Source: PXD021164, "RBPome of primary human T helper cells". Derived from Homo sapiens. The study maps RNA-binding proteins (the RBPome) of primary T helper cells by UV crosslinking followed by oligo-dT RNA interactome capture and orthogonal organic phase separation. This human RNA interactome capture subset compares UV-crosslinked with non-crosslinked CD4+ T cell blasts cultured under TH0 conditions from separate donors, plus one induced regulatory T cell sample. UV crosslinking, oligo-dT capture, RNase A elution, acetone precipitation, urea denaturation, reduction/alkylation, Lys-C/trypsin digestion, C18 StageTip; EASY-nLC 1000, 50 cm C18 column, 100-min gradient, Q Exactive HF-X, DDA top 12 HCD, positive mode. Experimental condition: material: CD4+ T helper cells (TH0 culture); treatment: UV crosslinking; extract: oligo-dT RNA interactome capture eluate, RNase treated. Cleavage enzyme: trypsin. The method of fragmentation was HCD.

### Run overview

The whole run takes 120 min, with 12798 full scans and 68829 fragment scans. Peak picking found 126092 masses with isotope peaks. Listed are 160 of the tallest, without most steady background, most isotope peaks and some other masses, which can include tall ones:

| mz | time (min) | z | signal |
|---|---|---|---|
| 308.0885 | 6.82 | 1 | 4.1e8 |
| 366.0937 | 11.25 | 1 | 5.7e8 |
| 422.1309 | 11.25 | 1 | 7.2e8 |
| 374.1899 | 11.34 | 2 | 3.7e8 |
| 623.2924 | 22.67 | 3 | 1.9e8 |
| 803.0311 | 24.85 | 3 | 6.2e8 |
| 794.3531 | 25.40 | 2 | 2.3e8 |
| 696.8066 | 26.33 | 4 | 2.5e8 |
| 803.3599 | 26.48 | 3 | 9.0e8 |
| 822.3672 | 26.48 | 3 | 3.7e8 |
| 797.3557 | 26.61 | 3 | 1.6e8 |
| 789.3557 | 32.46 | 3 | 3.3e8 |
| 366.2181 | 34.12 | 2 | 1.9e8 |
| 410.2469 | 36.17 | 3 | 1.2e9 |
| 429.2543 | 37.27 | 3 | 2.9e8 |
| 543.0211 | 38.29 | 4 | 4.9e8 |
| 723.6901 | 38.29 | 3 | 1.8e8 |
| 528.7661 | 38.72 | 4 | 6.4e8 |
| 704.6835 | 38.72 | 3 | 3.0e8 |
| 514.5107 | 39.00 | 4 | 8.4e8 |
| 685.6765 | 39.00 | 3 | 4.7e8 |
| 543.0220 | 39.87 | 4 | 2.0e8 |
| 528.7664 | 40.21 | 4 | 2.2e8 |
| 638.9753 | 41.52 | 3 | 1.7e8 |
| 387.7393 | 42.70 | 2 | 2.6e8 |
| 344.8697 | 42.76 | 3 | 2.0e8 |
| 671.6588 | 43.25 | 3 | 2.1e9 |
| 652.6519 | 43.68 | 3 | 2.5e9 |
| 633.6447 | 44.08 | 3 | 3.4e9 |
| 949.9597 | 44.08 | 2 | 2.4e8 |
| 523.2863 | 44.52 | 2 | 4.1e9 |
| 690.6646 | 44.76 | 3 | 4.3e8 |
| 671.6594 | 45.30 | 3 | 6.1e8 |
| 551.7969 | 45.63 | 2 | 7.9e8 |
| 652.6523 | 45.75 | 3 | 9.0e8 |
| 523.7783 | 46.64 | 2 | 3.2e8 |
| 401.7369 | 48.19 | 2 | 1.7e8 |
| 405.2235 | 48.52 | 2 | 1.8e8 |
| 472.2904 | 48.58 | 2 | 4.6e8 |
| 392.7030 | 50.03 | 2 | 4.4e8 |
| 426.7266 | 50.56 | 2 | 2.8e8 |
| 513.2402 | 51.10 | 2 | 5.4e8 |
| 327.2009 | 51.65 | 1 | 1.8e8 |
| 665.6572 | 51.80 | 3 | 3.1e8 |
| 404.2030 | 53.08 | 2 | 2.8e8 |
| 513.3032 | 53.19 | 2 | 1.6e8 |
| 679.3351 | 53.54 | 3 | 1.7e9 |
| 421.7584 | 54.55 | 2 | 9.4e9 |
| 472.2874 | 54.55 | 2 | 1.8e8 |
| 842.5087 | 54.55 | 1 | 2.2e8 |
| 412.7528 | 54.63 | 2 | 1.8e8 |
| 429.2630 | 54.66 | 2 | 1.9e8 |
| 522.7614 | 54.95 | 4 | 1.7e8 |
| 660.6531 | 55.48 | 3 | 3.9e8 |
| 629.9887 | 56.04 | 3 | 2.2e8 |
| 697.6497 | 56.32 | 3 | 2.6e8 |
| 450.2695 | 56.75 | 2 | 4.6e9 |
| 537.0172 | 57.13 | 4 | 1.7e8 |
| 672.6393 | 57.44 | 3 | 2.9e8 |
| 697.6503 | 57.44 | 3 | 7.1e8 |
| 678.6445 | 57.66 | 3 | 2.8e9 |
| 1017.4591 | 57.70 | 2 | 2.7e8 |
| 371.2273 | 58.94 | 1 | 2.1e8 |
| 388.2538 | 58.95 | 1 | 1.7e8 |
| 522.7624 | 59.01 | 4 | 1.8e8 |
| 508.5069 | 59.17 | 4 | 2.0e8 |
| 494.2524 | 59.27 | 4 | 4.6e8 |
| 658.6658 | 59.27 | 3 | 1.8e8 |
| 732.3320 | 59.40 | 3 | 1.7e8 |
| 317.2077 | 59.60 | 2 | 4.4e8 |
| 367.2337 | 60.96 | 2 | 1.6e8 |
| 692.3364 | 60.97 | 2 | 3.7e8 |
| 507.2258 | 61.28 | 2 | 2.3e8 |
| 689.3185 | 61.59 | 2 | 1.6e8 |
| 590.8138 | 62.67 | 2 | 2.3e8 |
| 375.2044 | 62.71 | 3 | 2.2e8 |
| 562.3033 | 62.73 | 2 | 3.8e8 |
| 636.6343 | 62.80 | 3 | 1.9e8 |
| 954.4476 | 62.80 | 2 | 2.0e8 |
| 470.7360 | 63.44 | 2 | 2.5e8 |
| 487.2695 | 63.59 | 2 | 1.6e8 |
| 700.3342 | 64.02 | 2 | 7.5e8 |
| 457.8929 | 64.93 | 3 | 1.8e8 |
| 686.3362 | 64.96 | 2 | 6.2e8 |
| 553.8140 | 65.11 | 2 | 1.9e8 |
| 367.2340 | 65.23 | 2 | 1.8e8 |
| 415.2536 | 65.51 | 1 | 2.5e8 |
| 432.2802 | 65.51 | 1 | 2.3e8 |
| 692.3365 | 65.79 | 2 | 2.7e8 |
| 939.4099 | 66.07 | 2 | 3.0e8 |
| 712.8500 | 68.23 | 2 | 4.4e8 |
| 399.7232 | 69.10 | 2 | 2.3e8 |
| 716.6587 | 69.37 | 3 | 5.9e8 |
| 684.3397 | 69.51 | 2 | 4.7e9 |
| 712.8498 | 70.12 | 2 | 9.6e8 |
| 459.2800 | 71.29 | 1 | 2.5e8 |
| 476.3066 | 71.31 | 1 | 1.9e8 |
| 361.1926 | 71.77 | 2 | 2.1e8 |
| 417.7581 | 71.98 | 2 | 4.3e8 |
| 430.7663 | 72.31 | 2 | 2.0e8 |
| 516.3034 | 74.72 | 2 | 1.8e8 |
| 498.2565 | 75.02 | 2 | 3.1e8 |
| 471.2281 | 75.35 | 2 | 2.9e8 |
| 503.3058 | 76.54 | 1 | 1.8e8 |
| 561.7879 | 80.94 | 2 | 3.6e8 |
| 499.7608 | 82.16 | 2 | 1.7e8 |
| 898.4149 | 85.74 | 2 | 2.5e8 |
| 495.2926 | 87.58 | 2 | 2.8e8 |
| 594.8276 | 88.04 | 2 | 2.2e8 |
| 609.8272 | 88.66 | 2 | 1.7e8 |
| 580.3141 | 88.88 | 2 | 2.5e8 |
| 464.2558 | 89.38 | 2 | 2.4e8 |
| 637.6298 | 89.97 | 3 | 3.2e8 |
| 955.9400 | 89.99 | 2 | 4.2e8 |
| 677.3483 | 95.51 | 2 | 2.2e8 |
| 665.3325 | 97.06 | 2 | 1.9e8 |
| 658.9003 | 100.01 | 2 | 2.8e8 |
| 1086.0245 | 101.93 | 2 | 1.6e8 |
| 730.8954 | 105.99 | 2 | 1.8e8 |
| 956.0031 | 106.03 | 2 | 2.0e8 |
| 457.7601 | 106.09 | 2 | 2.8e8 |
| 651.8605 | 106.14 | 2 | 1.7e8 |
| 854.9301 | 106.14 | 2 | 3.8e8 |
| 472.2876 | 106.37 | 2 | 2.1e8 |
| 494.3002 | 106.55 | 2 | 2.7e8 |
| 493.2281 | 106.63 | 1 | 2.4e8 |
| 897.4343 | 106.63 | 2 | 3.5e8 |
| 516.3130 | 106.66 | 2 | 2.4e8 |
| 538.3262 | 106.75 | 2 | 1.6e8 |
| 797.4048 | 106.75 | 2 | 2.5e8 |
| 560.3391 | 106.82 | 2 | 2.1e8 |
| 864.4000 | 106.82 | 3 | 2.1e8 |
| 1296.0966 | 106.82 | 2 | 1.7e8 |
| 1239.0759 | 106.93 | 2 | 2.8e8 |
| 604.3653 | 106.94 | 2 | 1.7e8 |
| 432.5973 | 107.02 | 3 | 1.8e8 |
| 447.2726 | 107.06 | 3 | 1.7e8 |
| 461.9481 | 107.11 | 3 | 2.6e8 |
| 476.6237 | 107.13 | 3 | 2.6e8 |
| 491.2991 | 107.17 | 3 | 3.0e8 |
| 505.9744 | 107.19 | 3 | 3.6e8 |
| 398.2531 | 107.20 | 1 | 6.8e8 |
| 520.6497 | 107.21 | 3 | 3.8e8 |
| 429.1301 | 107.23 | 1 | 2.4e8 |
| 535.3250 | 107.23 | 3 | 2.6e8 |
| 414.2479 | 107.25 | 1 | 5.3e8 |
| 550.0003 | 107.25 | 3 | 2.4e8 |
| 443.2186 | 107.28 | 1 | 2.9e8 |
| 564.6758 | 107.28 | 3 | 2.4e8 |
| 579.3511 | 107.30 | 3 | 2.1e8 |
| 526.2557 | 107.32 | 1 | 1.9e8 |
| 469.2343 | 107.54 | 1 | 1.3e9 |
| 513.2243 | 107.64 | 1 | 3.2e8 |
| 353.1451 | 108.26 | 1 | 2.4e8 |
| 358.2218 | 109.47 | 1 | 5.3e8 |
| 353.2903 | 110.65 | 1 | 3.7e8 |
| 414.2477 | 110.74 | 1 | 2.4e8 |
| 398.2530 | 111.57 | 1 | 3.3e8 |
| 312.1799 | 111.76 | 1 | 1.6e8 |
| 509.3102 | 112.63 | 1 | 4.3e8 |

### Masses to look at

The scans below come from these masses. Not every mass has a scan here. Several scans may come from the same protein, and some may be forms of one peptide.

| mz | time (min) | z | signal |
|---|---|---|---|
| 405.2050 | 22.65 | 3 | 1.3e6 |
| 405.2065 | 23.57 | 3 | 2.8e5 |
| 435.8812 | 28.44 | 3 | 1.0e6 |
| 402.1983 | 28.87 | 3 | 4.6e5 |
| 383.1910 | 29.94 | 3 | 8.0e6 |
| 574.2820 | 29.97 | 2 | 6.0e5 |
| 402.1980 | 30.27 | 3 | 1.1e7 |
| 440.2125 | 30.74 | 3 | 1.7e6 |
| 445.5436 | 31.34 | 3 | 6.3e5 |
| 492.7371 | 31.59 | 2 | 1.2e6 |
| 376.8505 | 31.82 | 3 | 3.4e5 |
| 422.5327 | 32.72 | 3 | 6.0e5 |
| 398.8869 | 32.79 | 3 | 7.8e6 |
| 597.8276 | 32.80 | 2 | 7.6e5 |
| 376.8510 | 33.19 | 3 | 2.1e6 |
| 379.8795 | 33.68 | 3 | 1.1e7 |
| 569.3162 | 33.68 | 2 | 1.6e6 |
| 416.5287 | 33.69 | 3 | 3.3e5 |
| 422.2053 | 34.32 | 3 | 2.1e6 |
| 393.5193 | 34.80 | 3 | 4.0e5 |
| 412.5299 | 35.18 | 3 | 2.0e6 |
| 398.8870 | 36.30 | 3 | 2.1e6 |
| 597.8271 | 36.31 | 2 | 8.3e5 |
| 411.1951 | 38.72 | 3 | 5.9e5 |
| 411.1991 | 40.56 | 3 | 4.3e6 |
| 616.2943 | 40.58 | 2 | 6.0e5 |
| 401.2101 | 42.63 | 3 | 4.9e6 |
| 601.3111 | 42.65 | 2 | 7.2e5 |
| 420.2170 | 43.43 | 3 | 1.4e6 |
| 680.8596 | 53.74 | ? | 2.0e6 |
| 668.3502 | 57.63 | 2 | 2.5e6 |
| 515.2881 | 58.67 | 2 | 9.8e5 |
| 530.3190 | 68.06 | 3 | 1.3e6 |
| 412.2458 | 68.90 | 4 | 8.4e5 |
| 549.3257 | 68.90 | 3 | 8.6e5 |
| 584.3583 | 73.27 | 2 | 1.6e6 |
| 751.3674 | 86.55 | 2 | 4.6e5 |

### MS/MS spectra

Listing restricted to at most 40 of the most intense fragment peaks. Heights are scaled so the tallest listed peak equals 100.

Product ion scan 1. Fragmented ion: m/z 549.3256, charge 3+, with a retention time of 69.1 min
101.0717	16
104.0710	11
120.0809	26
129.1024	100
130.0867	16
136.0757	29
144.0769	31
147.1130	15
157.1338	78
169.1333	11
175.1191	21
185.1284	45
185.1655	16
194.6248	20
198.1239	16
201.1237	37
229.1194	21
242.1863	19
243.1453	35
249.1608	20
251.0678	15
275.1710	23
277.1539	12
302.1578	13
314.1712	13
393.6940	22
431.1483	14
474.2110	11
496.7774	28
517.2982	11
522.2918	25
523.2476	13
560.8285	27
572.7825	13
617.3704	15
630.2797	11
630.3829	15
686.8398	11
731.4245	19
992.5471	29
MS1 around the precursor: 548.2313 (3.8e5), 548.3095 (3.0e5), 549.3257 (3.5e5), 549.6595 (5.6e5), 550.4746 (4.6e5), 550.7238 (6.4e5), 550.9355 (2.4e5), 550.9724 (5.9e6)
Proposed sequence: ALEVIKPAH(+57.02)ILQEK
Assignment confidence: favoured, 70%
Runners-up: none
Ions assigned: 101.0717 imm. Q, 129.1024 y1-H2O, 130.0867 y1-NH3, 147.1130 y1, 157.1338 a2, 185.1284 b2, 314.1712 b3, 496.7774 y8²⁺, 517.2982 y4, 560.8285 y9²⁺, 617.3704 y10²⁺, 630.3829 y5, 731.4245 y12²⁺, 992.5471 y8

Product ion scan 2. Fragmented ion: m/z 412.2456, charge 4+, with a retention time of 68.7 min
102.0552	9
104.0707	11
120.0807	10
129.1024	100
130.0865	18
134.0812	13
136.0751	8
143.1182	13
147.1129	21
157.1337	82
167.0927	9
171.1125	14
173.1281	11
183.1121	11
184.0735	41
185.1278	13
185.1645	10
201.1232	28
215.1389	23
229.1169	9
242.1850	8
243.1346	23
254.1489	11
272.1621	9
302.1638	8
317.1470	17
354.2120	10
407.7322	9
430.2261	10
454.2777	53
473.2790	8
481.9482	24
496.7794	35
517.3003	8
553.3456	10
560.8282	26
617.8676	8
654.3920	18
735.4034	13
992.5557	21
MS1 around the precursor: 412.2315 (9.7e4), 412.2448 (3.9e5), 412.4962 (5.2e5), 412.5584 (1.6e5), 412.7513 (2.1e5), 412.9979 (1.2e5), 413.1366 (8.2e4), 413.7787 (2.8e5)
Proposed sequence: ALEVIKPAH(+57.02)ILQEK
Assignment confidence: outside chance, 35%
Runners-up: none
Ions assigned: 102.0552 imm. E, 129.1024 y1-H2O, 130.0865 y1-NH3, 147.1129 y1, 157.1337 a2, 185.1278 b2, 496.7794 y8²⁺, 517.3003 y4, 560.8282 y9²⁺, 992.5557 y8

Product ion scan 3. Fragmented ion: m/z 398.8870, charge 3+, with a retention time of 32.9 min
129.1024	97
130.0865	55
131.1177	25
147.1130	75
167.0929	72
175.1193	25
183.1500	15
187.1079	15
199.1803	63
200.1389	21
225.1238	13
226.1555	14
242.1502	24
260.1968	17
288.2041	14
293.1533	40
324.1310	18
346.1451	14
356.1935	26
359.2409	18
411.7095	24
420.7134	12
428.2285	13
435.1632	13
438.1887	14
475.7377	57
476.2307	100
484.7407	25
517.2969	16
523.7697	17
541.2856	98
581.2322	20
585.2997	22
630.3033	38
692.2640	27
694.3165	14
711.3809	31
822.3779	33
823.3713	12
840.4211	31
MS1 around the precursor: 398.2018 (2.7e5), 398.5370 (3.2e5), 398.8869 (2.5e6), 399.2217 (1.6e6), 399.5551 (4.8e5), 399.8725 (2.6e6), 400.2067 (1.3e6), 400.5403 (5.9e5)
Proposed sequence: ILQEH(+57.02)EQIK
Assignment confidence: favoured, 75%
Runners-up: none
Ions assigned: 129.1024 y1-H2O, 130.0865 y1-NH3, 147.1130 y1, 199.1803 a2, 242.1502 internal LQ, 260.1968 y2, 324.1310 internal EH(+57.02), 356.1935 y5²⁺, 411.7095 y6-H2O²⁺, 420.7134 y6²⁺, 475.7377 y7-H2O²⁺, 476.2307 y7-NH3²⁺, 484.7407 y7²⁺, 517.2969 y4, 541.2856 y8²⁺, 581.2322 internal QEH(+57.02)E, 711.3809 y5, 840.4211 y6

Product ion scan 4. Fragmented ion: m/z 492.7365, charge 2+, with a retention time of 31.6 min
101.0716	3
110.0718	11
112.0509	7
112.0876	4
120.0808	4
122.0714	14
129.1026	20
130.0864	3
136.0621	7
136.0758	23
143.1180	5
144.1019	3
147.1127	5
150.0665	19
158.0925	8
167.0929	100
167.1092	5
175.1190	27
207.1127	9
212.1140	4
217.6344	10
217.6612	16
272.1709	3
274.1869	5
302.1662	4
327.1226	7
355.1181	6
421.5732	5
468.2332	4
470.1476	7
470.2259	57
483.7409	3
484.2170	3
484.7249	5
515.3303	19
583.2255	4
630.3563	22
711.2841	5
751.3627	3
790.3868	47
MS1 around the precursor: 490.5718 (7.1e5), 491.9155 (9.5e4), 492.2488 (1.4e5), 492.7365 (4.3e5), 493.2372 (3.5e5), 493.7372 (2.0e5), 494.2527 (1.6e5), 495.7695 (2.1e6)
Proposed sequence: H(+57.02)C(+57.02)DLQVR
Assignment confidence: favoured, 70%
Runners-up: (+57.02)-HC(+57.02)DLQVR (outside chance, 20%)
Too few site-determining ions to place the modification firmly.
Ions assigned under the best match: 101.0716 imm. Q, 110.0718 imm. H, 112.0876 imm. R-NH3, 158.0925 y1-NH3, 167.0929 a1, 175.1190 y1, 274.1869 y2, 327.1226 a2, 355.1181 b2, 470.1476 b3, 515.3303 y4, 583.2255 b4, 630.3563 y5, 711.2841 b5, 790.3868 y6

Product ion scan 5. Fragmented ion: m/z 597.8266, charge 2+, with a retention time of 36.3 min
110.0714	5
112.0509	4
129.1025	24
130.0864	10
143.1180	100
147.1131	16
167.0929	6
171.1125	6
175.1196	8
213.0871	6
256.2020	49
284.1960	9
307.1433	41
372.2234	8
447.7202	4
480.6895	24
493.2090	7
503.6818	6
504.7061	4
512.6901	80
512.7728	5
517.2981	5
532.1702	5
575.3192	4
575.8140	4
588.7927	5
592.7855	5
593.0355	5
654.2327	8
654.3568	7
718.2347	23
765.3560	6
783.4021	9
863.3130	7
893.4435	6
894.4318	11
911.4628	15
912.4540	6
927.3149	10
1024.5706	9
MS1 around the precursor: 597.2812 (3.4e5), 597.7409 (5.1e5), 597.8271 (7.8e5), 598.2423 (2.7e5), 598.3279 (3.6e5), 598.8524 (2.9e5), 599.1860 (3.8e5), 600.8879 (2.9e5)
Proposed sequence: (+57.02)-ILQEHEQIK
Assignment confidence: probable, 85%
Runners-up: none
Ions assigned: 110.0714 imm. H, 129.1025 y1-H2O, 130.0864 y1-NH3, 143.1180 a1, 147.1131 y1, 171.1125 b1, 256.2020 a2, 284.1960 b2, 447.7202 y7-NH3²⁺, 512.7728 y8²⁺, 517.2981 y4, 654.3568 y5, 783.4021 y6, 893.4435 y7-H2O, 894.4318 y7-NH3, 911.4628 y7

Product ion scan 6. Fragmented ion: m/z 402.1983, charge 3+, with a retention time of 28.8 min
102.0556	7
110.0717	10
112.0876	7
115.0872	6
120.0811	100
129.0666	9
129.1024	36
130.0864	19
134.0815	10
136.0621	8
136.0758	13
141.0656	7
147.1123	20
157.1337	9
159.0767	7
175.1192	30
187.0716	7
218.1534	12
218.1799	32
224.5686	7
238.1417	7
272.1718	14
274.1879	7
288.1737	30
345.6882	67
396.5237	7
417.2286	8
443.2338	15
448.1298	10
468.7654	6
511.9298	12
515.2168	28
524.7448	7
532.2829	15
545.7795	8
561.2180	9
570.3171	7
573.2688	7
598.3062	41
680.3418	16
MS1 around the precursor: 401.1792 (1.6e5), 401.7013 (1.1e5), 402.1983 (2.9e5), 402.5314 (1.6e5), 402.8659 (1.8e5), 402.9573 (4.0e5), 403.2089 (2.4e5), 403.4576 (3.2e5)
Proposed sequence: RAD(+57.02)DDRFPR
Assignment confidence: outside chance, 35%
Runners-up: RADD(+57.02)DRFPR (outside chance, 35%)
Too few site-determining ions to place the modification firmly.
Ions assigned under the best match: 112.0876 imm. R-NH3, 120.0811 imm. F, 175.1192 y1, 272.1718 y2, 288.1737 y4²⁺, 345.6882 y5²⁺, 396.5237 parent-NH3³⁺, 515.2168 b4, 524.7448 y8²⁺

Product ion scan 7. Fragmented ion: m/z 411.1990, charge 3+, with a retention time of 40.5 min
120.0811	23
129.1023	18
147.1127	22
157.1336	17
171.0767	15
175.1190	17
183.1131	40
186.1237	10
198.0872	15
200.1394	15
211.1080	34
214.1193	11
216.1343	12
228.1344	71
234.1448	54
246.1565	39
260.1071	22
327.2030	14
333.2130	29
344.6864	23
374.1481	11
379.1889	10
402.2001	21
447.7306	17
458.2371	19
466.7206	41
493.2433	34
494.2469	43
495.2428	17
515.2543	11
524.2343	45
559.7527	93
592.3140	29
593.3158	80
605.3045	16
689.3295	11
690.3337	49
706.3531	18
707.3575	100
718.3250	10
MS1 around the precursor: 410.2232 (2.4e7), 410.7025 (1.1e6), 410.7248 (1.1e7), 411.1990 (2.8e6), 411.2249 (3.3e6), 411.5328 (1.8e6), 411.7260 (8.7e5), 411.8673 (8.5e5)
Proposed sequence: IADEDRGNWR
Assignment confidence: secure, 98%
Runners-up: none
Ions assigned: 157.1336 a2, 175.1190 y1, 344.6864 y5²⁺, 402.2001 y6²⁺, 466.7206 y7²⁺, 524.2343 y8²⁺, 559.7527 y9²⁺

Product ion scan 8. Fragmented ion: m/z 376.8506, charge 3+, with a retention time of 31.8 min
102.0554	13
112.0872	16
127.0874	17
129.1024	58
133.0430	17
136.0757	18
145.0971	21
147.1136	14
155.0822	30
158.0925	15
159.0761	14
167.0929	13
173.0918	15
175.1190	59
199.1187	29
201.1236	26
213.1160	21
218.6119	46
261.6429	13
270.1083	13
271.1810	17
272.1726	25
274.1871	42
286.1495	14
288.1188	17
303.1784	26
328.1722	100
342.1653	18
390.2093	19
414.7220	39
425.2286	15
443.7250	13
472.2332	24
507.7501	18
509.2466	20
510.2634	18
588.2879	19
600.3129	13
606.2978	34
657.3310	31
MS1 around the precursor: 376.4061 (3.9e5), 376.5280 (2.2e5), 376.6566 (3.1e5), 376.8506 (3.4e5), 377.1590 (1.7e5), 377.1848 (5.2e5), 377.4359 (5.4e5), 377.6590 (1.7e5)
Proposed sequence: NADDD(+57.02)RIPR
Assignment confidence: outside chance, 35%
Runners-up: NADD(+57.02)DRIPR (outside chance, 35%)
Too few site-determining ions to place the modification firmly.
Ions assigned under the best match: 112.0872 imm. R-NH3, 158.0925 a2, 175.1190 y1, 271.1810 y4²⁺, 272.1726 y2, 414.7220 y6²⁺, 472.2332 y7²⁺, 507.7501 y8²⁺

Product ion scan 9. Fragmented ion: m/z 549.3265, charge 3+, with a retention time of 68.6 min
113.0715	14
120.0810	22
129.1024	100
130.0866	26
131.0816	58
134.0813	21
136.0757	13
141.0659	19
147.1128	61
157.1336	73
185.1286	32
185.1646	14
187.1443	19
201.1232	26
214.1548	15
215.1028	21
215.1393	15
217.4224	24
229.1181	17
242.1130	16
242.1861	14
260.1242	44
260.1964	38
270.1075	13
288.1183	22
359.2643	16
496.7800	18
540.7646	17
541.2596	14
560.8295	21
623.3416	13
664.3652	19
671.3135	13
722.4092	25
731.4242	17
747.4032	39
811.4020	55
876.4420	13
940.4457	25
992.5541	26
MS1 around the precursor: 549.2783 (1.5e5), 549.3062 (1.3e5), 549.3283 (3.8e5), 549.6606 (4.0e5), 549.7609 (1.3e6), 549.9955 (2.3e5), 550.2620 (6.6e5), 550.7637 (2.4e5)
Proposed sequence: ALEVIKPAH(+57.02)ILQEK
Assignment confidence: outside chance, 25%
Runners-up: ALEVIKPAHILQE(+57.02)K (outside chance, 10%)
Too few site-determining ions to place the modification firmly.
Ions assigned under the best match: 129.1024 y1-H2O, 130.0866 y1-NH3, 147.1128 y1, 157.1336 a2, 185.1286 b2, 496.7800 y8²⁺, 560.8295 y9²⁺, 731.4242 y12²⁺, 992.5541 y8

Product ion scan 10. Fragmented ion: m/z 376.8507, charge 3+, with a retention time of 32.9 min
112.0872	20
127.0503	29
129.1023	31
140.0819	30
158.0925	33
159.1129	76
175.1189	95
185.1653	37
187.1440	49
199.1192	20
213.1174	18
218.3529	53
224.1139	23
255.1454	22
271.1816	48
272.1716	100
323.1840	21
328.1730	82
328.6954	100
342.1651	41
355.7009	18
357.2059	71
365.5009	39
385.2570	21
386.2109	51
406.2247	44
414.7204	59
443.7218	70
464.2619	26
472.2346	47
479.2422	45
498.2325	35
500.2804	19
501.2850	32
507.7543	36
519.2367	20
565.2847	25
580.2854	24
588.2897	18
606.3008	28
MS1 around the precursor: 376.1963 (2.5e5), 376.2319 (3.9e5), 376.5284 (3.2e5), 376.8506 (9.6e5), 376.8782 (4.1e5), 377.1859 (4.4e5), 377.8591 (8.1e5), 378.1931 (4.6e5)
Proposed sequence: (+57.02)-NADDDRIPR
Assignment confidence: uncertain, 60%
Runners-up: NADD(+57.02)DRIPR (outside chance, 5%)
Too few site-determining ions to place the modification firmly.
Ions assigned under the best match: 112.0872 imm. R-NH3, 158.0925 y1-NH3, 175.1189 y1, 255.1454 y2-NH3, 271.1816 y4²⁺, 272.1716 y2, 328.6954 y5²⁺, 385.2570 y3, 386.2109 y6²⁺, 443.7218 y7²⁺, 479.2422 y8²⁺

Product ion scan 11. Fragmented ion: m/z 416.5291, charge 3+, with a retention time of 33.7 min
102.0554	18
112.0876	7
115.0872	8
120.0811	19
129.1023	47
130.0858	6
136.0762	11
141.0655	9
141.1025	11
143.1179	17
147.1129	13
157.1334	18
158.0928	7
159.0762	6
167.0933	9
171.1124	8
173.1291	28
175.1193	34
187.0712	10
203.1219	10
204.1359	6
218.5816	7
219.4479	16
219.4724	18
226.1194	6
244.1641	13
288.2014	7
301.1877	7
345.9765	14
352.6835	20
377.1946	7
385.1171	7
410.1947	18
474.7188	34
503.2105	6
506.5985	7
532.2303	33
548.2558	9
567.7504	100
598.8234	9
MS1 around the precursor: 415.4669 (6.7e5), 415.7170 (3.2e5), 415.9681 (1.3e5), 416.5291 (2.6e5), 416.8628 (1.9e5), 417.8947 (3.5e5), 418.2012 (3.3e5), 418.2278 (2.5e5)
Relative to scan 7, this peptide measures about 15.99 Da heavier. Shared peaks include scan 7's y1. Moved by the same mass, divided by the ion's charge: that scan's y5²⁺ to 352.6835, y6²⁺ to 410.1947, y7²⁺ to 474.7188, y8²⁺ to 532.2303, y9²⁺ to 567.7504.
Proposed sequence: IADEDRGNW(+15.99)R
Assignment confidence: probable, 90%
Runners-up: none
Ions assigned: 102.0554 imm. E, 112.0876 imm. R-NH3, 157.1334 a2, 158.0928 y1-NH3, 159.0762 internal AD-CO, 175.1193 y1, 187.0712 internal AD, 352.6835 y5²⁺, 377.1946 y2, 410.1947 y6²⁺, 474.7188 y7²⁺, 532.2303 y8²⁺, 548.2558 y4, 567.7504 y9²⁺

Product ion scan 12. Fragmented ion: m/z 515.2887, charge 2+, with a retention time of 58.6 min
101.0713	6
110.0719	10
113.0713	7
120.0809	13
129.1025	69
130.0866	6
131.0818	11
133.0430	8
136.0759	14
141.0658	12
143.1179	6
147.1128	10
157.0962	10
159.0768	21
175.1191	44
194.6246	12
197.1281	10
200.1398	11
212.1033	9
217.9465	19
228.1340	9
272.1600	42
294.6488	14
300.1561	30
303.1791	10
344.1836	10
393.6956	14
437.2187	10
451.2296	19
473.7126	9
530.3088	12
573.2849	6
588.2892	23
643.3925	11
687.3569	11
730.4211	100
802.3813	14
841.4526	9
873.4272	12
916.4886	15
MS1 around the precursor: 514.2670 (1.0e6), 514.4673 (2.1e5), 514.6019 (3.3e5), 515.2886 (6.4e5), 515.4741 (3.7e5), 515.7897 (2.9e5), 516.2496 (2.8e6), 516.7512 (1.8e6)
Proposed sequence: LE(+57.02)SLNIQR
Assignment confidence: favoured, 75%
Runners-up: (+57.02)-LESLNIQR (outside chance, 10%)
Too few site-determining ions to place the modification firmly.
Ions assigned under the best match: 101.0713 imm. Q, 175.1191 y1, 272.1600 a2, 300.1561 b2, 303.1791 y2, 530.3088 y4, 643.3925 y5, 730.4211 y6, 916.4886 y7

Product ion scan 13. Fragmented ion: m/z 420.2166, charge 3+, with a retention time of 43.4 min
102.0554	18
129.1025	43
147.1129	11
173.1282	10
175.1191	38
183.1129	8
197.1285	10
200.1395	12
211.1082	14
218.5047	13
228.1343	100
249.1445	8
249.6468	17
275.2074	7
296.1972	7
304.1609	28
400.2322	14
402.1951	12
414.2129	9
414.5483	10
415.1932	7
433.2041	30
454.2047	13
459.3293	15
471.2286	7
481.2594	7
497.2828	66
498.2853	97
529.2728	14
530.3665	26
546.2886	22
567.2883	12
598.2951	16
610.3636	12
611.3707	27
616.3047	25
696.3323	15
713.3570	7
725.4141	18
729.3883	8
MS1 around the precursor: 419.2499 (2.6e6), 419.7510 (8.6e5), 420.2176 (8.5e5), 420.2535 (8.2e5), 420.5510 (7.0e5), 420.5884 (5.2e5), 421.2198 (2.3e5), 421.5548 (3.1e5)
Proposed sequence: QRE(+57.02)LEIEER
Assignment confidence: uncertain, 55%
Runners-up: (+57.02)-QRELEIEER (outside chance, 10%)
Too few site-determining ions to place the modification firmly.
Ions assigned under the best match: 102.0554 imm. E, 175.1191 y1, 304.1609 y2, 414.2129 parent-H2O³⁺, 414.5483 parent-H2O³⁺ isotope, 415.1932 y3-H2O, 433.2041 y3, 454.2047 b3-NH3, 471.2286 b3, 546.2886 y4, 567.2883 b4-NH3, 696.3323 b5-NH3, 713.3570 b5

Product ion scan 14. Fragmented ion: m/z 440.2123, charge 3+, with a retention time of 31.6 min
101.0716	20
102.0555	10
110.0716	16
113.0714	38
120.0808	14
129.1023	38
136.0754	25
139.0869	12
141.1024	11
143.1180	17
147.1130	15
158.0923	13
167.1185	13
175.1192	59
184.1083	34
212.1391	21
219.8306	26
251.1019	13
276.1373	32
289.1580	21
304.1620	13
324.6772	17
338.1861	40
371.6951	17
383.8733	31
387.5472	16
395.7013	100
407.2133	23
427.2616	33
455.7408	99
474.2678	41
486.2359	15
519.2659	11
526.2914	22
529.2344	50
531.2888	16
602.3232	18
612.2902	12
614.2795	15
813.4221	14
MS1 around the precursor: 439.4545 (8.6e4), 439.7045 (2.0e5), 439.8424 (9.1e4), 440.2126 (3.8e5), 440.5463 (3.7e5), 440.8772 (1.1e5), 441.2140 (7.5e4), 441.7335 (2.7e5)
Proposed sequence: RGAEDDRGPW(+3.99)R
Assignment confidence: uncertain, 40%
Runners-up: none
Ions assigned: 102.0555 imm. E, 158.0923 y1-NH3, 175.1192 y1, 338.1861 y5²⁺, 395.7013 y6²⁺, 519.2659 y4, 529.2344 b5

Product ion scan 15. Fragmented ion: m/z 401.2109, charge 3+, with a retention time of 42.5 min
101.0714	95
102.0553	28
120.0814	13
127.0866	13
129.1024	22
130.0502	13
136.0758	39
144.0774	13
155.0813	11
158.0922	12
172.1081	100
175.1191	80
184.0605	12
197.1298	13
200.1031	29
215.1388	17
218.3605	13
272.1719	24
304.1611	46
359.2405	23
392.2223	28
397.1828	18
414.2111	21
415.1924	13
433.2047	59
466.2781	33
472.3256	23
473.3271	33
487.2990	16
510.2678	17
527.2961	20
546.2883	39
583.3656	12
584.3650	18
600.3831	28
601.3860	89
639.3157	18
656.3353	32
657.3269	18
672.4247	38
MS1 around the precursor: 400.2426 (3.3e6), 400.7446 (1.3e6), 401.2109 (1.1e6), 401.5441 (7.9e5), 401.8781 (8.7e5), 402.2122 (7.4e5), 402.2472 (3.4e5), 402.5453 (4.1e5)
Proposed sequence: QRELEIEER
Assignment confidence: secure, 99%
Runners-up: none
Ions assigned: 101.0714 a1, 102.0553 imm. E, 158.0922 y1-NH3, 175.1191 y1, 304.1611 y2, 397.1828 b3-NH3, 414.2111 b3, 415.1924 y3-H2O, 433.2047 y3, 510.2678 b4-NH3, 527.2961 b4, 546.2883 y4, 639.3157 b5-NH3, 656.3353 b5, 657.3269 y5-H2O

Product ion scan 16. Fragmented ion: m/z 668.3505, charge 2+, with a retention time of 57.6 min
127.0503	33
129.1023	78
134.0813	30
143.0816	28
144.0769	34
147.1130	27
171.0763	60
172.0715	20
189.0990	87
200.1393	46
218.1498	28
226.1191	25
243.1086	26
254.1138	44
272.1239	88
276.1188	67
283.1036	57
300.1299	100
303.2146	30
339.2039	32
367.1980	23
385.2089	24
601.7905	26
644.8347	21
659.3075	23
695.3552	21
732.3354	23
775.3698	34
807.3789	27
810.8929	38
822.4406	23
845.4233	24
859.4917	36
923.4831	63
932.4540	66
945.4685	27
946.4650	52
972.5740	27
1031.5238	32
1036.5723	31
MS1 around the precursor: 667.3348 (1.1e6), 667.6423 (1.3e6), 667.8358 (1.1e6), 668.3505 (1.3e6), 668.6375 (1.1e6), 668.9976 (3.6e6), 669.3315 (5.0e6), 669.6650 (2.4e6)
Proposed sequence: (+57.02)-NQLTAM(+15.99)SSVLAK
Assignment confidence: probable, 85%
Runners-up: none
Ions assigned: 129.1023 y1-H2O, 144.0769 a1, 147.1130 y1, 172.0715 b1, 200.1393 y2-H2O, 218.1498 y2, 283.1036 b2-NH3, 300.1299 b2, 367.1980 y7-H2O²⁺, 732.3354 b6, 822.4406 y8, 859.4917 y9-CH4SO, 923.4831 y9, 972.5740 y10-CH4SO, 1036.5723 y10

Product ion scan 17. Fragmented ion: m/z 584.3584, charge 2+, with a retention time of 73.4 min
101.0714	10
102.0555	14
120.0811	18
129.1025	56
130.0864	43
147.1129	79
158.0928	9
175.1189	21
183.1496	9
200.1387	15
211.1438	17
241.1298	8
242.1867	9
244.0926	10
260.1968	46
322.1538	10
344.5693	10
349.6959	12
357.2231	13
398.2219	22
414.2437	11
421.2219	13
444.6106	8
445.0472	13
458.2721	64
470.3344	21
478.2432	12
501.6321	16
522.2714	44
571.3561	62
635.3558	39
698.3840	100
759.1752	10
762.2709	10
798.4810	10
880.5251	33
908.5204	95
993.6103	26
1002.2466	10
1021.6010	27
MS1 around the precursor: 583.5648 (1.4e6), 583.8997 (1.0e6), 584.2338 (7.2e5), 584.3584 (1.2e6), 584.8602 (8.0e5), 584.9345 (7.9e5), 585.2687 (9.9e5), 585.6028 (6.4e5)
Proposed sequence: RLE(+57.02)EIPLIK
Assignment confidence: outside chance, 30%
Runners-up: RLEE(+57.02)IPLIK (outside chance, 25%); (+57.02)-RLEEIPLIK (outside chance, 10%)
Too few site-determining ions to place the modification firmly.
Ions assigned under the best match: 102.0555 imm. E, 129.1025 y1-H2O, 130.0864 y1-NH3, 147.1129 y1, 183.1496 internal IP-CO, 211.1438 internal IP, 242.1867 y2-H2O, 260.1968 y2, 349.6959 b5²⁺, 398.2219 b6²⁺, 470.3344 y4, 698.3840 b5, 880.5251 a7, 908.5204 b7, 993.6103 a8, 1021.6010 b8

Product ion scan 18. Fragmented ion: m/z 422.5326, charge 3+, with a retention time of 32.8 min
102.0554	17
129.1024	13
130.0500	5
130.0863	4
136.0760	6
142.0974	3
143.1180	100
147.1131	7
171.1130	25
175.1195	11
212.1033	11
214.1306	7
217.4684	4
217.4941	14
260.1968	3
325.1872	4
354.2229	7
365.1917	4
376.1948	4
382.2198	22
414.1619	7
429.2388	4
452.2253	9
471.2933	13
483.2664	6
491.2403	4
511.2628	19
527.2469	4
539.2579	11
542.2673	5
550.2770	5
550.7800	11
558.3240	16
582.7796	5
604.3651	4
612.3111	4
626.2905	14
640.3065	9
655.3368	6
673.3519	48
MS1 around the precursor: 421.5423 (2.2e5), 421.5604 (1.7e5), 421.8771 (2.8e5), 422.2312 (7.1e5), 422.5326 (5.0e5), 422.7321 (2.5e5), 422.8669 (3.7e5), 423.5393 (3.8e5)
Proposed sequence: RGPAEESSSW(+3.99)R
Assignment confidence: probable, 90%
Runners-up: none
Ions assigned: 102.0554 imm. E, 175.1195 y1, 214.1306 b2, 354.2229 a4, 365.1917 y2, 382.2198 b4, 452.2253 y3, 483.2664 a5, 511.2628 b5, 539.2579 y4, 612.3111 a6, 626.2905 y5, 640.3065 b6

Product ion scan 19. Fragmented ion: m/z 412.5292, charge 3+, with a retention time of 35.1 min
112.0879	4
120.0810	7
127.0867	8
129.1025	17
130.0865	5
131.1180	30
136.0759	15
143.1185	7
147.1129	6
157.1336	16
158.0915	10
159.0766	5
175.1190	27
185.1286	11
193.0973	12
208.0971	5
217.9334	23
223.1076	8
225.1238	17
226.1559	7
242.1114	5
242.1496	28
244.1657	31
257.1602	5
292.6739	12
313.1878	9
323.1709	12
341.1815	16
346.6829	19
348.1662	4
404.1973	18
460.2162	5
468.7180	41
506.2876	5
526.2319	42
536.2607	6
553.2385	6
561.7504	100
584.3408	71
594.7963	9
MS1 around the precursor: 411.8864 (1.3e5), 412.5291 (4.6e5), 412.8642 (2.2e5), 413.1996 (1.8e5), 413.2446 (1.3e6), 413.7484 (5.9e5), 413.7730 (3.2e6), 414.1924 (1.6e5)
Relative to scan 7, the neutral mass is about 3.99 Da heavier. Recurring here: scan 7's y1. Moved by the same mass, divided by the ion's charge: scan 7's y5²⁺ to 346.6829, y6²⁺ to 404.1973, y7²⁺ to 468.7180, y8²⁺ to 526.2319, y9²⁺ to 561.7504.
Proposed sequence: IADEDRGNW(+3.99)R
Assignment confidence: probable, 90%
Runners-up: none
Ions assigned: 112.0879 imm. R-NH3, 157.1336 a2, 158.0915 y1-NH3, 175.1190 y1, 185.1286 b2, 346.6829 y5²⁺, 348.1662 y2-NH3, 404.1973 y6²⁺, 468.7180 y7²⁺, 526.2319 y8²⁺, 536.2607 y4, 553.2385 y9-NH3²⁺, 561.7504 y9²⁺

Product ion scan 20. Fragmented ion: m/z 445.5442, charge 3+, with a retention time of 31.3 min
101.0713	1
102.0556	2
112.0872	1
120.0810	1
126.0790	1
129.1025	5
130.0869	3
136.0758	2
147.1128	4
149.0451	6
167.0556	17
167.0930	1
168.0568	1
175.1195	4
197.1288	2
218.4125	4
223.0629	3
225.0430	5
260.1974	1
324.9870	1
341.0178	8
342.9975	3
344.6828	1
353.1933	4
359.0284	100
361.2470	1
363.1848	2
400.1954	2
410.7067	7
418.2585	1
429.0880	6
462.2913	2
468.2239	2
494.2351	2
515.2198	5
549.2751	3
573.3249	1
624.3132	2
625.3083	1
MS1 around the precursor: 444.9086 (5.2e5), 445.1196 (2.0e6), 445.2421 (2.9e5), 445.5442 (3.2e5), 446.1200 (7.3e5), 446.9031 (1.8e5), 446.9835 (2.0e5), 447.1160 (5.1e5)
Proposed sequence: RGADDDRPSW(+3.99)R
Assignment confidence: uncertain, 40%
Runners-up: none
Ions assigned: 112.0872 imm. R-NH3, 175.1195 y1, 344.6828 y5-NH3²⁺, 353.1933 y5²⁺, 400.1954 b4, 410.7067 y6²⁺, 468.2239 y7²⁺, 515.2198 b5, 549.2751 y4

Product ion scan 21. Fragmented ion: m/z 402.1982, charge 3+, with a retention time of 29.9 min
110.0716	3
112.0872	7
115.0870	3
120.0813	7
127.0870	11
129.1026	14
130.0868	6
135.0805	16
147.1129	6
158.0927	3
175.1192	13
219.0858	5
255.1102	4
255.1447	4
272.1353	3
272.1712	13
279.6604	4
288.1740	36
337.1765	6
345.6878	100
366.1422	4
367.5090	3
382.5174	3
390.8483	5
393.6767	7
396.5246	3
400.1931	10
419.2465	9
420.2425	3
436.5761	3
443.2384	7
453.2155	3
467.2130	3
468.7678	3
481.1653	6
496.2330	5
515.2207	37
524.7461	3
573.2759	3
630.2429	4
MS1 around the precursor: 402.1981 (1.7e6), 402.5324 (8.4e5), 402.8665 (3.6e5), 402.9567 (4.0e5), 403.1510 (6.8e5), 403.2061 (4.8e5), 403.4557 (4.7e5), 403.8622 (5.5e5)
Proposed sequence: (+57.02)-RADDDRFPR
Assignment confidence: favoured, 65%
Runners-up: RAD(+57.02)DDRFPR (outside chance, 10%)
Too few site-determining ions to place the modification firmly.
Ions assigned under the best match: 112.0872 imm. R-NH3, 120.0813 imm. F, 158.0927 y1-NH3, 175.1192 y1, 255.1447 y2-NH3, 272.1353 internal DR, 272.1712 y2, 279.6604 y4-NH3²⁺, 288.1740 y4²⁺, 337.1765 y5-NH3²⁺, 345.6878 y5²⁺, 393.6767 b6²⁺, 396.5246 parent-NH3³⁺, 400.1931 b3, 467.2130 b7²⁺, 496.2330 y8²⁺, 515.2207 b4, 630.2429 b5

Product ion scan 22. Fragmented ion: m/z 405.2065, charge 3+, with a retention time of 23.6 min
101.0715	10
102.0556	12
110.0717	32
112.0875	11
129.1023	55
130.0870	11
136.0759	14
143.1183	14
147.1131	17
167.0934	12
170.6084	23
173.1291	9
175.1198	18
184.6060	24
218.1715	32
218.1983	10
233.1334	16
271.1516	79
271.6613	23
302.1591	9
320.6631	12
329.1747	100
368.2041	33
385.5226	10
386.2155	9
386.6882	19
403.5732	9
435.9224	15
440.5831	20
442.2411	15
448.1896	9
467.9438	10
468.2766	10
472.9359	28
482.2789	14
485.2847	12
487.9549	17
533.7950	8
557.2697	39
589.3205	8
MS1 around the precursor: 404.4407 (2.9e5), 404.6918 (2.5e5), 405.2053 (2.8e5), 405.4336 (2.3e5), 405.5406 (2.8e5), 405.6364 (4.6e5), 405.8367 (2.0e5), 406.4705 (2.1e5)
Proposed sequence: unassigned

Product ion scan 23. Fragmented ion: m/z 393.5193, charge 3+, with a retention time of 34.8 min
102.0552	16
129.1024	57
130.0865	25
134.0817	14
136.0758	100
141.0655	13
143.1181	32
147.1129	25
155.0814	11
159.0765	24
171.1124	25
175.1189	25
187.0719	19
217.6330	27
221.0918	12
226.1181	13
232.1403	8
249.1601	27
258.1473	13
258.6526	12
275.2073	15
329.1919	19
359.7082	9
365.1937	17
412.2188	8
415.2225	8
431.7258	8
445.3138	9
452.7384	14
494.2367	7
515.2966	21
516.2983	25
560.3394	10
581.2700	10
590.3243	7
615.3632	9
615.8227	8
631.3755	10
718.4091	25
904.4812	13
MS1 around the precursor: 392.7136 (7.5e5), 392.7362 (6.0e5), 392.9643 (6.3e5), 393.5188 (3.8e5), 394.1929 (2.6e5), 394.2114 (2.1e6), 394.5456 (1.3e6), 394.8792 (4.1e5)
Proposed sequence: KGPEADSEW(+3.99)R
Assignment confidence: uncertain, 40%
Runners-up: none
Ions assigned: 102.0552 imm. E, 175.1189 y1, 365.1937 y2, 412.2188 b4, 494.2367 y3, 581.2700 y4

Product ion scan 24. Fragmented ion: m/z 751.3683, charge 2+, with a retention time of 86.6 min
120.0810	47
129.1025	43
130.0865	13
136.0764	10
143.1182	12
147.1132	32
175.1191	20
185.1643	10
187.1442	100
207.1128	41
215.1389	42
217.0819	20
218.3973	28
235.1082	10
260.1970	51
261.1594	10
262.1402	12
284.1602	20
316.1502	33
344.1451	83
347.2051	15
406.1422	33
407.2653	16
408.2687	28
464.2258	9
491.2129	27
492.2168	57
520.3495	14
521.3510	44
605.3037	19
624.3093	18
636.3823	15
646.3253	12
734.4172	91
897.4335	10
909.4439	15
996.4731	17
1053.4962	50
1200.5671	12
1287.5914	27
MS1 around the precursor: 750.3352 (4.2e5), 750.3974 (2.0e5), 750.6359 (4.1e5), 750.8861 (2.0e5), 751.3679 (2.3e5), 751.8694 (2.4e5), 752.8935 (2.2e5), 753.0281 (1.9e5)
Proposed sequence: TLSFGSD(+57.02)LNYATR
Assignment confidence: favoured, 75%
Runners-up: none
Ions assigned: 120.0810 imm. F, 136.0764 imm. Y, 175.1191 y1, 187.1442 a2, 215.1389 b2, 284.1602 b3-H2O, 347.2051 y3, 624.3093 y5, 909.4439 y7, 996.4731 y8, 1053.4962 y9, 1200.5671 y10, 1287.5914 y11

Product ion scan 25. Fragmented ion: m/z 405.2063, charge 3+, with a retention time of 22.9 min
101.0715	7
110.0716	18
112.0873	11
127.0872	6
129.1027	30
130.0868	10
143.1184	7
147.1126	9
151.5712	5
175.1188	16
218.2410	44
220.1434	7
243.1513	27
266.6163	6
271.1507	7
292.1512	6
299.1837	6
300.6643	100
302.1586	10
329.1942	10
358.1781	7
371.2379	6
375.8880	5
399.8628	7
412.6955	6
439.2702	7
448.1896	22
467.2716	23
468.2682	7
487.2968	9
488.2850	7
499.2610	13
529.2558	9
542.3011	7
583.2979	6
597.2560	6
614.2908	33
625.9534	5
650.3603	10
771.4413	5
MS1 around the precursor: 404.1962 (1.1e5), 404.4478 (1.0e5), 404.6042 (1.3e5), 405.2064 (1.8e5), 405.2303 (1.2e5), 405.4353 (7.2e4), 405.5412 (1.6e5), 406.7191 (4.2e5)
Proposed sequence: RGLD(+57.02)DDRGPR
Assignment confidence: uncertain, 40%
Runners-up: (+57.02)-RGLDDDRGPR (outside chance, 30%)
Too few site-determining ions to place the modification firmly.
Ions assigned under the best match: 112.0873 imm. R-NH3, 175.1188 y1, 243.1513 y4²⁺, 292.1512 y5-NH3²⁺, 300.6643 y5²⁺, 329.1942 y3, 358.1781 y6²⁺, 468.2682 y4-NH3, 499.2610 b4, 529.2558 y9²⁺, 583.2979 y5-NH3, 614.2908 b5

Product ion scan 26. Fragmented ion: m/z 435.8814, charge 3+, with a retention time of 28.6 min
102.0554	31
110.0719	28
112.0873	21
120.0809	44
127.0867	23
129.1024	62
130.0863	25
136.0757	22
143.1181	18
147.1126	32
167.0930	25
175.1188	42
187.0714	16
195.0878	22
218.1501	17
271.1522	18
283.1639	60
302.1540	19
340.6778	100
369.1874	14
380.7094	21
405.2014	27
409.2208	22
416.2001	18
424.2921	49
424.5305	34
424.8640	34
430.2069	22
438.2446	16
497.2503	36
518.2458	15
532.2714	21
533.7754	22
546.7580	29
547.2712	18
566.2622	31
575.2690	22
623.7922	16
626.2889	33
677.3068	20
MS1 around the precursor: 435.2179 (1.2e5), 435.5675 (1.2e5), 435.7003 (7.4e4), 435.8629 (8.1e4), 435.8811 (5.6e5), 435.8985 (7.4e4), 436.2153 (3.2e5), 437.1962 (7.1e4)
Proposed sequence: (+57.02)-RGPEEDRFSR
Assignment confidence: favoured, 70%
Runners-up: none
Ions assigned: 102.0554 imm. E, 112.0873 imm. R-NH3, 120.0809 imm. F, 175.1188 y1, 271.1522 b2, 283.1639 y4²⁺, 340.6778 y5²⁺, 405.2014 y6²⁺, 409.2208 y3, 430.2069 parent-NH3³⁺, 497.2503 b4, 518.2458 y8²⁺, 546.7580 y9²⁺, 566.2622 b9²⁺, 626.2889 b5

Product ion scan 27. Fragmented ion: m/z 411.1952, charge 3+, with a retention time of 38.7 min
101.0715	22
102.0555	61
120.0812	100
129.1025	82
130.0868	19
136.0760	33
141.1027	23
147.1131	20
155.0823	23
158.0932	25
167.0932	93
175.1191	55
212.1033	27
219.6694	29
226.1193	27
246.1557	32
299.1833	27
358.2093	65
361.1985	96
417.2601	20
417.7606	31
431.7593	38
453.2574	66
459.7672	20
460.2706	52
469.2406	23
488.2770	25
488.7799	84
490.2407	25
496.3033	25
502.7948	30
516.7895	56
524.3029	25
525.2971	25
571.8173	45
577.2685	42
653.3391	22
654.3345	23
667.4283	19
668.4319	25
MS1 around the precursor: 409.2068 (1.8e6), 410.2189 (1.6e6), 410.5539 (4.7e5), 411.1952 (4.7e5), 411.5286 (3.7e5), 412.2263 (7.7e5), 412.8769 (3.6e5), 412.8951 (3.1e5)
Proposed sequence: KGPE(+57.02)ADSEWR
Assignment confidence: uncertain, 45%
Runners-up: (+57.02)-KGPEADSEWR (outside chance, 10%); KGPEAD(+57.02)SEWR (outside chance, 10%)
Too few site-determining ions to place the modification firmly.
Ions assigned under the best match: 102.0555 imm. E, 158.0932 y1-NH3, 175.1191 y1, 226.1193 b4-H2O²⁺, 361.1985 y2, 469.2406 b4, 490.2407 y3, 577.2685 y4

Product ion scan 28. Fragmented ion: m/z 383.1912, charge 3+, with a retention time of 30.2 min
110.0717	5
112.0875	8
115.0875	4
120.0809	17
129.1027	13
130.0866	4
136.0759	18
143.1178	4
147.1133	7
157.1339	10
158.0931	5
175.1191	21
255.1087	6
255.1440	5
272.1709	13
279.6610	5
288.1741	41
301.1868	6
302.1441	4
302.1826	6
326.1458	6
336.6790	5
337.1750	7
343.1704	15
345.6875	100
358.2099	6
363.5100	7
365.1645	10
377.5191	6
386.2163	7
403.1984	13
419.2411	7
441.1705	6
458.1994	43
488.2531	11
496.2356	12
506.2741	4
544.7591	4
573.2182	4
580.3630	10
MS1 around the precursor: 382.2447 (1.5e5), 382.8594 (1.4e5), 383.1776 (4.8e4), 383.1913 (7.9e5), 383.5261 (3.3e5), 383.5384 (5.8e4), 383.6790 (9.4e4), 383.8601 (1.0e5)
Proposed sequence: RADDDRFPR
Assignment confidence: secure, 99%
Runners-up: none
Ions assigned: 112.0875 imm. R-NH3, 120.0809 imm. F, 158.0931 y1-NH3, 175.1191 y1, 255.1440 y2-NH3, 272.1709 y2, 279.6610 y4-NH3²⁺, 288.1741 y4²⁺, 326.1458 b3-NH3, 336.6790 y5-H2O²⁺, 337.1750 y5-NH3²⁺, 343.1704 b3, 345.6875 y5²⁺, 365.1645 b6²⁺, 377.5191 parent-NH3³⁺, 403.1984 y6²⁺, 419.2411 y3, 441.1705 b4-NH3, 458.1994 b4, 496.2356 y8²⁺, 573.2182 b5

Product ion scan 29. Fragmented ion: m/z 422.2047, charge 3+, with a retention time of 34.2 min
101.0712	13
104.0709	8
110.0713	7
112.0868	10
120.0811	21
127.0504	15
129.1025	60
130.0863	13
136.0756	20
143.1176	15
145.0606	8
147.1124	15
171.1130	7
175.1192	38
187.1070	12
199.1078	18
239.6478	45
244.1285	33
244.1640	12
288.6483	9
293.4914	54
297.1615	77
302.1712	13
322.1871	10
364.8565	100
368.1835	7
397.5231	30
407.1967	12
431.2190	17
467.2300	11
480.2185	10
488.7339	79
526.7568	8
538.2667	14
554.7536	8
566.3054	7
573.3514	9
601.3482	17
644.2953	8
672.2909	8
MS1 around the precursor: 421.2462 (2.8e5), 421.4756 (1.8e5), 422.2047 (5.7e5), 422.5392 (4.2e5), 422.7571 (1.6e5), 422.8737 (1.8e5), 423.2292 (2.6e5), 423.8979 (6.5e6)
Proposed sequence: unknown

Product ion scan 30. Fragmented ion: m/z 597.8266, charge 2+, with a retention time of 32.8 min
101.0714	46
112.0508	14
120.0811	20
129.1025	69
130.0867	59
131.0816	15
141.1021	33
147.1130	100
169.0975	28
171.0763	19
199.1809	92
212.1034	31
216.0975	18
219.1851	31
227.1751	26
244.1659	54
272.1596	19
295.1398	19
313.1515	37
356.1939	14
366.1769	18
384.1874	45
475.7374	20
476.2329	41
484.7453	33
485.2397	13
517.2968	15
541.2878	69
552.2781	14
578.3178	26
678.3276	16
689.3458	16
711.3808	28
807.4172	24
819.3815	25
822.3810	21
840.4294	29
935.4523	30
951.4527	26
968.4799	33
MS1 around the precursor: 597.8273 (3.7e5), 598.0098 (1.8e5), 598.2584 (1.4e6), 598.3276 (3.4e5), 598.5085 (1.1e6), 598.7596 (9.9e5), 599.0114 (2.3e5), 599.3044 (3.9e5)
Proposed sequence: no peptide assigned

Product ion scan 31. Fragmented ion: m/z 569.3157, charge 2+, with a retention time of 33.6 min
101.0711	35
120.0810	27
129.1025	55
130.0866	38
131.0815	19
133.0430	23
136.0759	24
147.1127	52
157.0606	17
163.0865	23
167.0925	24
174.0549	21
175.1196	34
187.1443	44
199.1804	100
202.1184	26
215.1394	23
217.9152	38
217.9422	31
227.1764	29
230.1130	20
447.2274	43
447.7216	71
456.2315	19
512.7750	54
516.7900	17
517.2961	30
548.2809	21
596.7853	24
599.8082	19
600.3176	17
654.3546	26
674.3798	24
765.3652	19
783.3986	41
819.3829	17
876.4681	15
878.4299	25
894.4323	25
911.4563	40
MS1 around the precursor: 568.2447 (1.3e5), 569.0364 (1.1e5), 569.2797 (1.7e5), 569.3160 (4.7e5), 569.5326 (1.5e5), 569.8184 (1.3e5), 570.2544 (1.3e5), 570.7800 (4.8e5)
Relative to scan 5, the neutral mass is about 57.02 Da lighter. Recurring here: that scan's y1, y4, y5, y6, y7 and y8²⁺. Shifted by that mass: scan 5's b2 to 227.1764.
Proposed sequence: ILQEHEQIK
Assignment confidence: secure, 99%
Runners-up: none
Ions assigned: 101.0711 imm. Q, 129.1025 y1-H2O, 130.0866 y1-NH3, 147.1127 y1, 199.1804 a2, 227.1764 b2, 447.2274 y7-H2O²⁺, 447.7216 y7-NH3²⁺, 456.2315 y7²⁺, 512.7750 y8²⁺, 517.2961 y4, 654.3546 y5, 783.3986 y6, 878.4299 b7, 894.4323 y7-NH3, 911.4563 y7

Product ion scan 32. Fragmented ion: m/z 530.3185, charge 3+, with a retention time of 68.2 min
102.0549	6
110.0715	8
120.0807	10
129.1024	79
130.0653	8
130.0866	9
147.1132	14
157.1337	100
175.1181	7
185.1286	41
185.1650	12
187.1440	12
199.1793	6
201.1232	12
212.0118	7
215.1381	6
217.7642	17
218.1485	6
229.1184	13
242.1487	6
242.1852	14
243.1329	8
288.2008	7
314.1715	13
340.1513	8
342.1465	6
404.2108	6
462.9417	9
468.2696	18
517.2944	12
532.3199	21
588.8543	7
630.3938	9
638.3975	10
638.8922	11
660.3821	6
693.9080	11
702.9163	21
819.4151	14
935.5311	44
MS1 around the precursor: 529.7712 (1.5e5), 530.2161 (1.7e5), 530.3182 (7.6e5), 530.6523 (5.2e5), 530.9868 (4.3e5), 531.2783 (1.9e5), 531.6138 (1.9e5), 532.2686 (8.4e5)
Proposed sequence: ALEVIKPAHILQEK
Assignment confidence: secure, 99%
Runners-up: none
Ions assigned: 102.0549 imm. E, 110.0715 imm. H, 129.1024 y1-H2O, 130.0866 y1-NH3, 147.1132 y1, 157.1337 a2, 185.1286 b2, 201.1232 internal EV-CO, 215.1381 internal LE-CO, 229.1184 internal EV, 242.1487 internal LQ, 242.1852 internal IK, 243.1329 internal LE, 314.1715 b3, 404.2108 y3, 468.2696 y8²⁺, 517.2944 y4, 532.3199 y9²⁺, 588.8543 y10²⁺, 630.3938 y5, 638.3975 y11²⁺, 660.3821 internal PAHILQ, 693.9080 y12-H2O²⁺, 702.9163 y12²⁺, 935.5311 y8

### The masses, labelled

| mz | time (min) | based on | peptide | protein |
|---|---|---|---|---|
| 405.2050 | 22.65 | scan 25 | RGLD(+57.02)DDRGPR (only a guess) | EIF3A, if the peptide is right |
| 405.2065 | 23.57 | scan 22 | unknown | - |
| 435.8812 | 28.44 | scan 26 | (+57.02)-RGPEEDRFSR (uncertain) | EIF3A, if the peptide is right |
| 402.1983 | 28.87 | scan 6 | RAD(+57.02)DDRFPR (only a guess) | EIF3A, if the peptide is right |
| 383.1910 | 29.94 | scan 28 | RADDDRFPR | EIF3A |
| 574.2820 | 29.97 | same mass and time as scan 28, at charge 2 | RADDDRFPR | EIF3A |
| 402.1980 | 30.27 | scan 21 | (+57.02)-RADDDRFPR (uncertain) | EIF3A, if the peptide is right |
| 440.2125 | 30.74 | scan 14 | RGAEDDRGPW(+3.99)R (only a guess) | EIF3A, if the peptide is right |
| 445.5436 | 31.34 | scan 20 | RGADDDRPSW(+3.99)R (only a guess) | EIF3A, if the peptide is right |
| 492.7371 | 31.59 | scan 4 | H(+57.02)C(+57.02)DLQVR (site uncertain) | EIF3A |
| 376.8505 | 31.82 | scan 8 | NADDD(+57.02)RIPR (only a guess) | EIF3A, if the peptide is right |
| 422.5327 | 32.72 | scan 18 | RGPAEESSSW(+3.99)R | EIF3A |
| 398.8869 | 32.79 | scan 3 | ILQEH(+57.02)EQIK (uncertain) | EIF3A, if the peptide is right |
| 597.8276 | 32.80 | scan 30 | unknown | - |
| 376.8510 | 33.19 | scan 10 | (+57.02)-NADDDRIPR (uncertain) | EIF3A, if the peptide is right |
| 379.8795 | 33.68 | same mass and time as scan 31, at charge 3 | ILQEHEQIK | EIF3A |
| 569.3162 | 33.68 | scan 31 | ILQEHEQIK | EIF3A |
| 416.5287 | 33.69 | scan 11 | IADEDRGNW(+15.99)R | EIF3A |
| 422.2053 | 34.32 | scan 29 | unknown | - |
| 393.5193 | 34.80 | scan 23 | KGPEADSEW(+3.99)R (only a guess) | EIF3A, if the peptide is right |
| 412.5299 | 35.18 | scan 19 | IADEDRGNW(+3.99)R | EIF3A |
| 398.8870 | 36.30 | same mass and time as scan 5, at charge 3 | (+57.02)-ILQEHEQIK | EIF3A |
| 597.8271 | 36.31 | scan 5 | (+57.02)-ILQEHEQIK | EIF3A |
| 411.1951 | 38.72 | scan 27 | KGPE(+57.02)ADSEWR (only a guess) | EIF3A, if the peptide is right |
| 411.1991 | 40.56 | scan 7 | IADEDRGNWR | EIF3A |
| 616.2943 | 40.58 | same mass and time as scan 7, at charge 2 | IADEDRGNWR | EIF3A |
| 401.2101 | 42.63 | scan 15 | QRELEIEER | EIF3A |
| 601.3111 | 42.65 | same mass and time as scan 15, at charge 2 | QRELEIEER | EIF3A |
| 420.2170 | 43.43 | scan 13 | QRE(+57.02)LEIEER (uncertain) | EIF3A, if the peptide is right |
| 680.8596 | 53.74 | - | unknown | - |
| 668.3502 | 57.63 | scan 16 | (+57.02)-NQLTAM(+15.99)SSVLAK | EIF3A |
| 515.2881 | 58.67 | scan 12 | LE(+57.02)SLNIQR (site uncertain) | EIF3A |
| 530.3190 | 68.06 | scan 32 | ALEVIKPAHILQEK | EIF3A |
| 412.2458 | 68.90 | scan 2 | ALEVIKPAH(+57.02)ILQEK (only a guess) | EIF3A, if the peptide is right |
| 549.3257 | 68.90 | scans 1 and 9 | ALEVIKPAH(+57.02)ILQEK (uncertain) | EIF3A, if the peptide is right |
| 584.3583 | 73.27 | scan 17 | RLE(+57.02)EIPLIK (only a guess) | EIF3A, if the peptide is right |
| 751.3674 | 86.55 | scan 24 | TLSFGSD(+57.02)LNYATR (uncertain) | EIF3A, if the peptide is right |

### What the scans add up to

- Scans 4, 5, 7, 11, 12, 15, 16, 18, 19, 28, 31 and 32: 9 peptides of Eukaryotic translation initiation factor 3 subunit A (EIF3A, Q14152). These scans cover residues 477-483, 521-546, 582-589, 624-632, 860-868, 1001-1010, 1151-1159 and 1250-1260 of its 1382 residues. Scans 1, 2, 3, 6, 8, 9, 10, 13, 14, 17, 20, 21, 23, 24, 25, 26 and 27 may belong here too.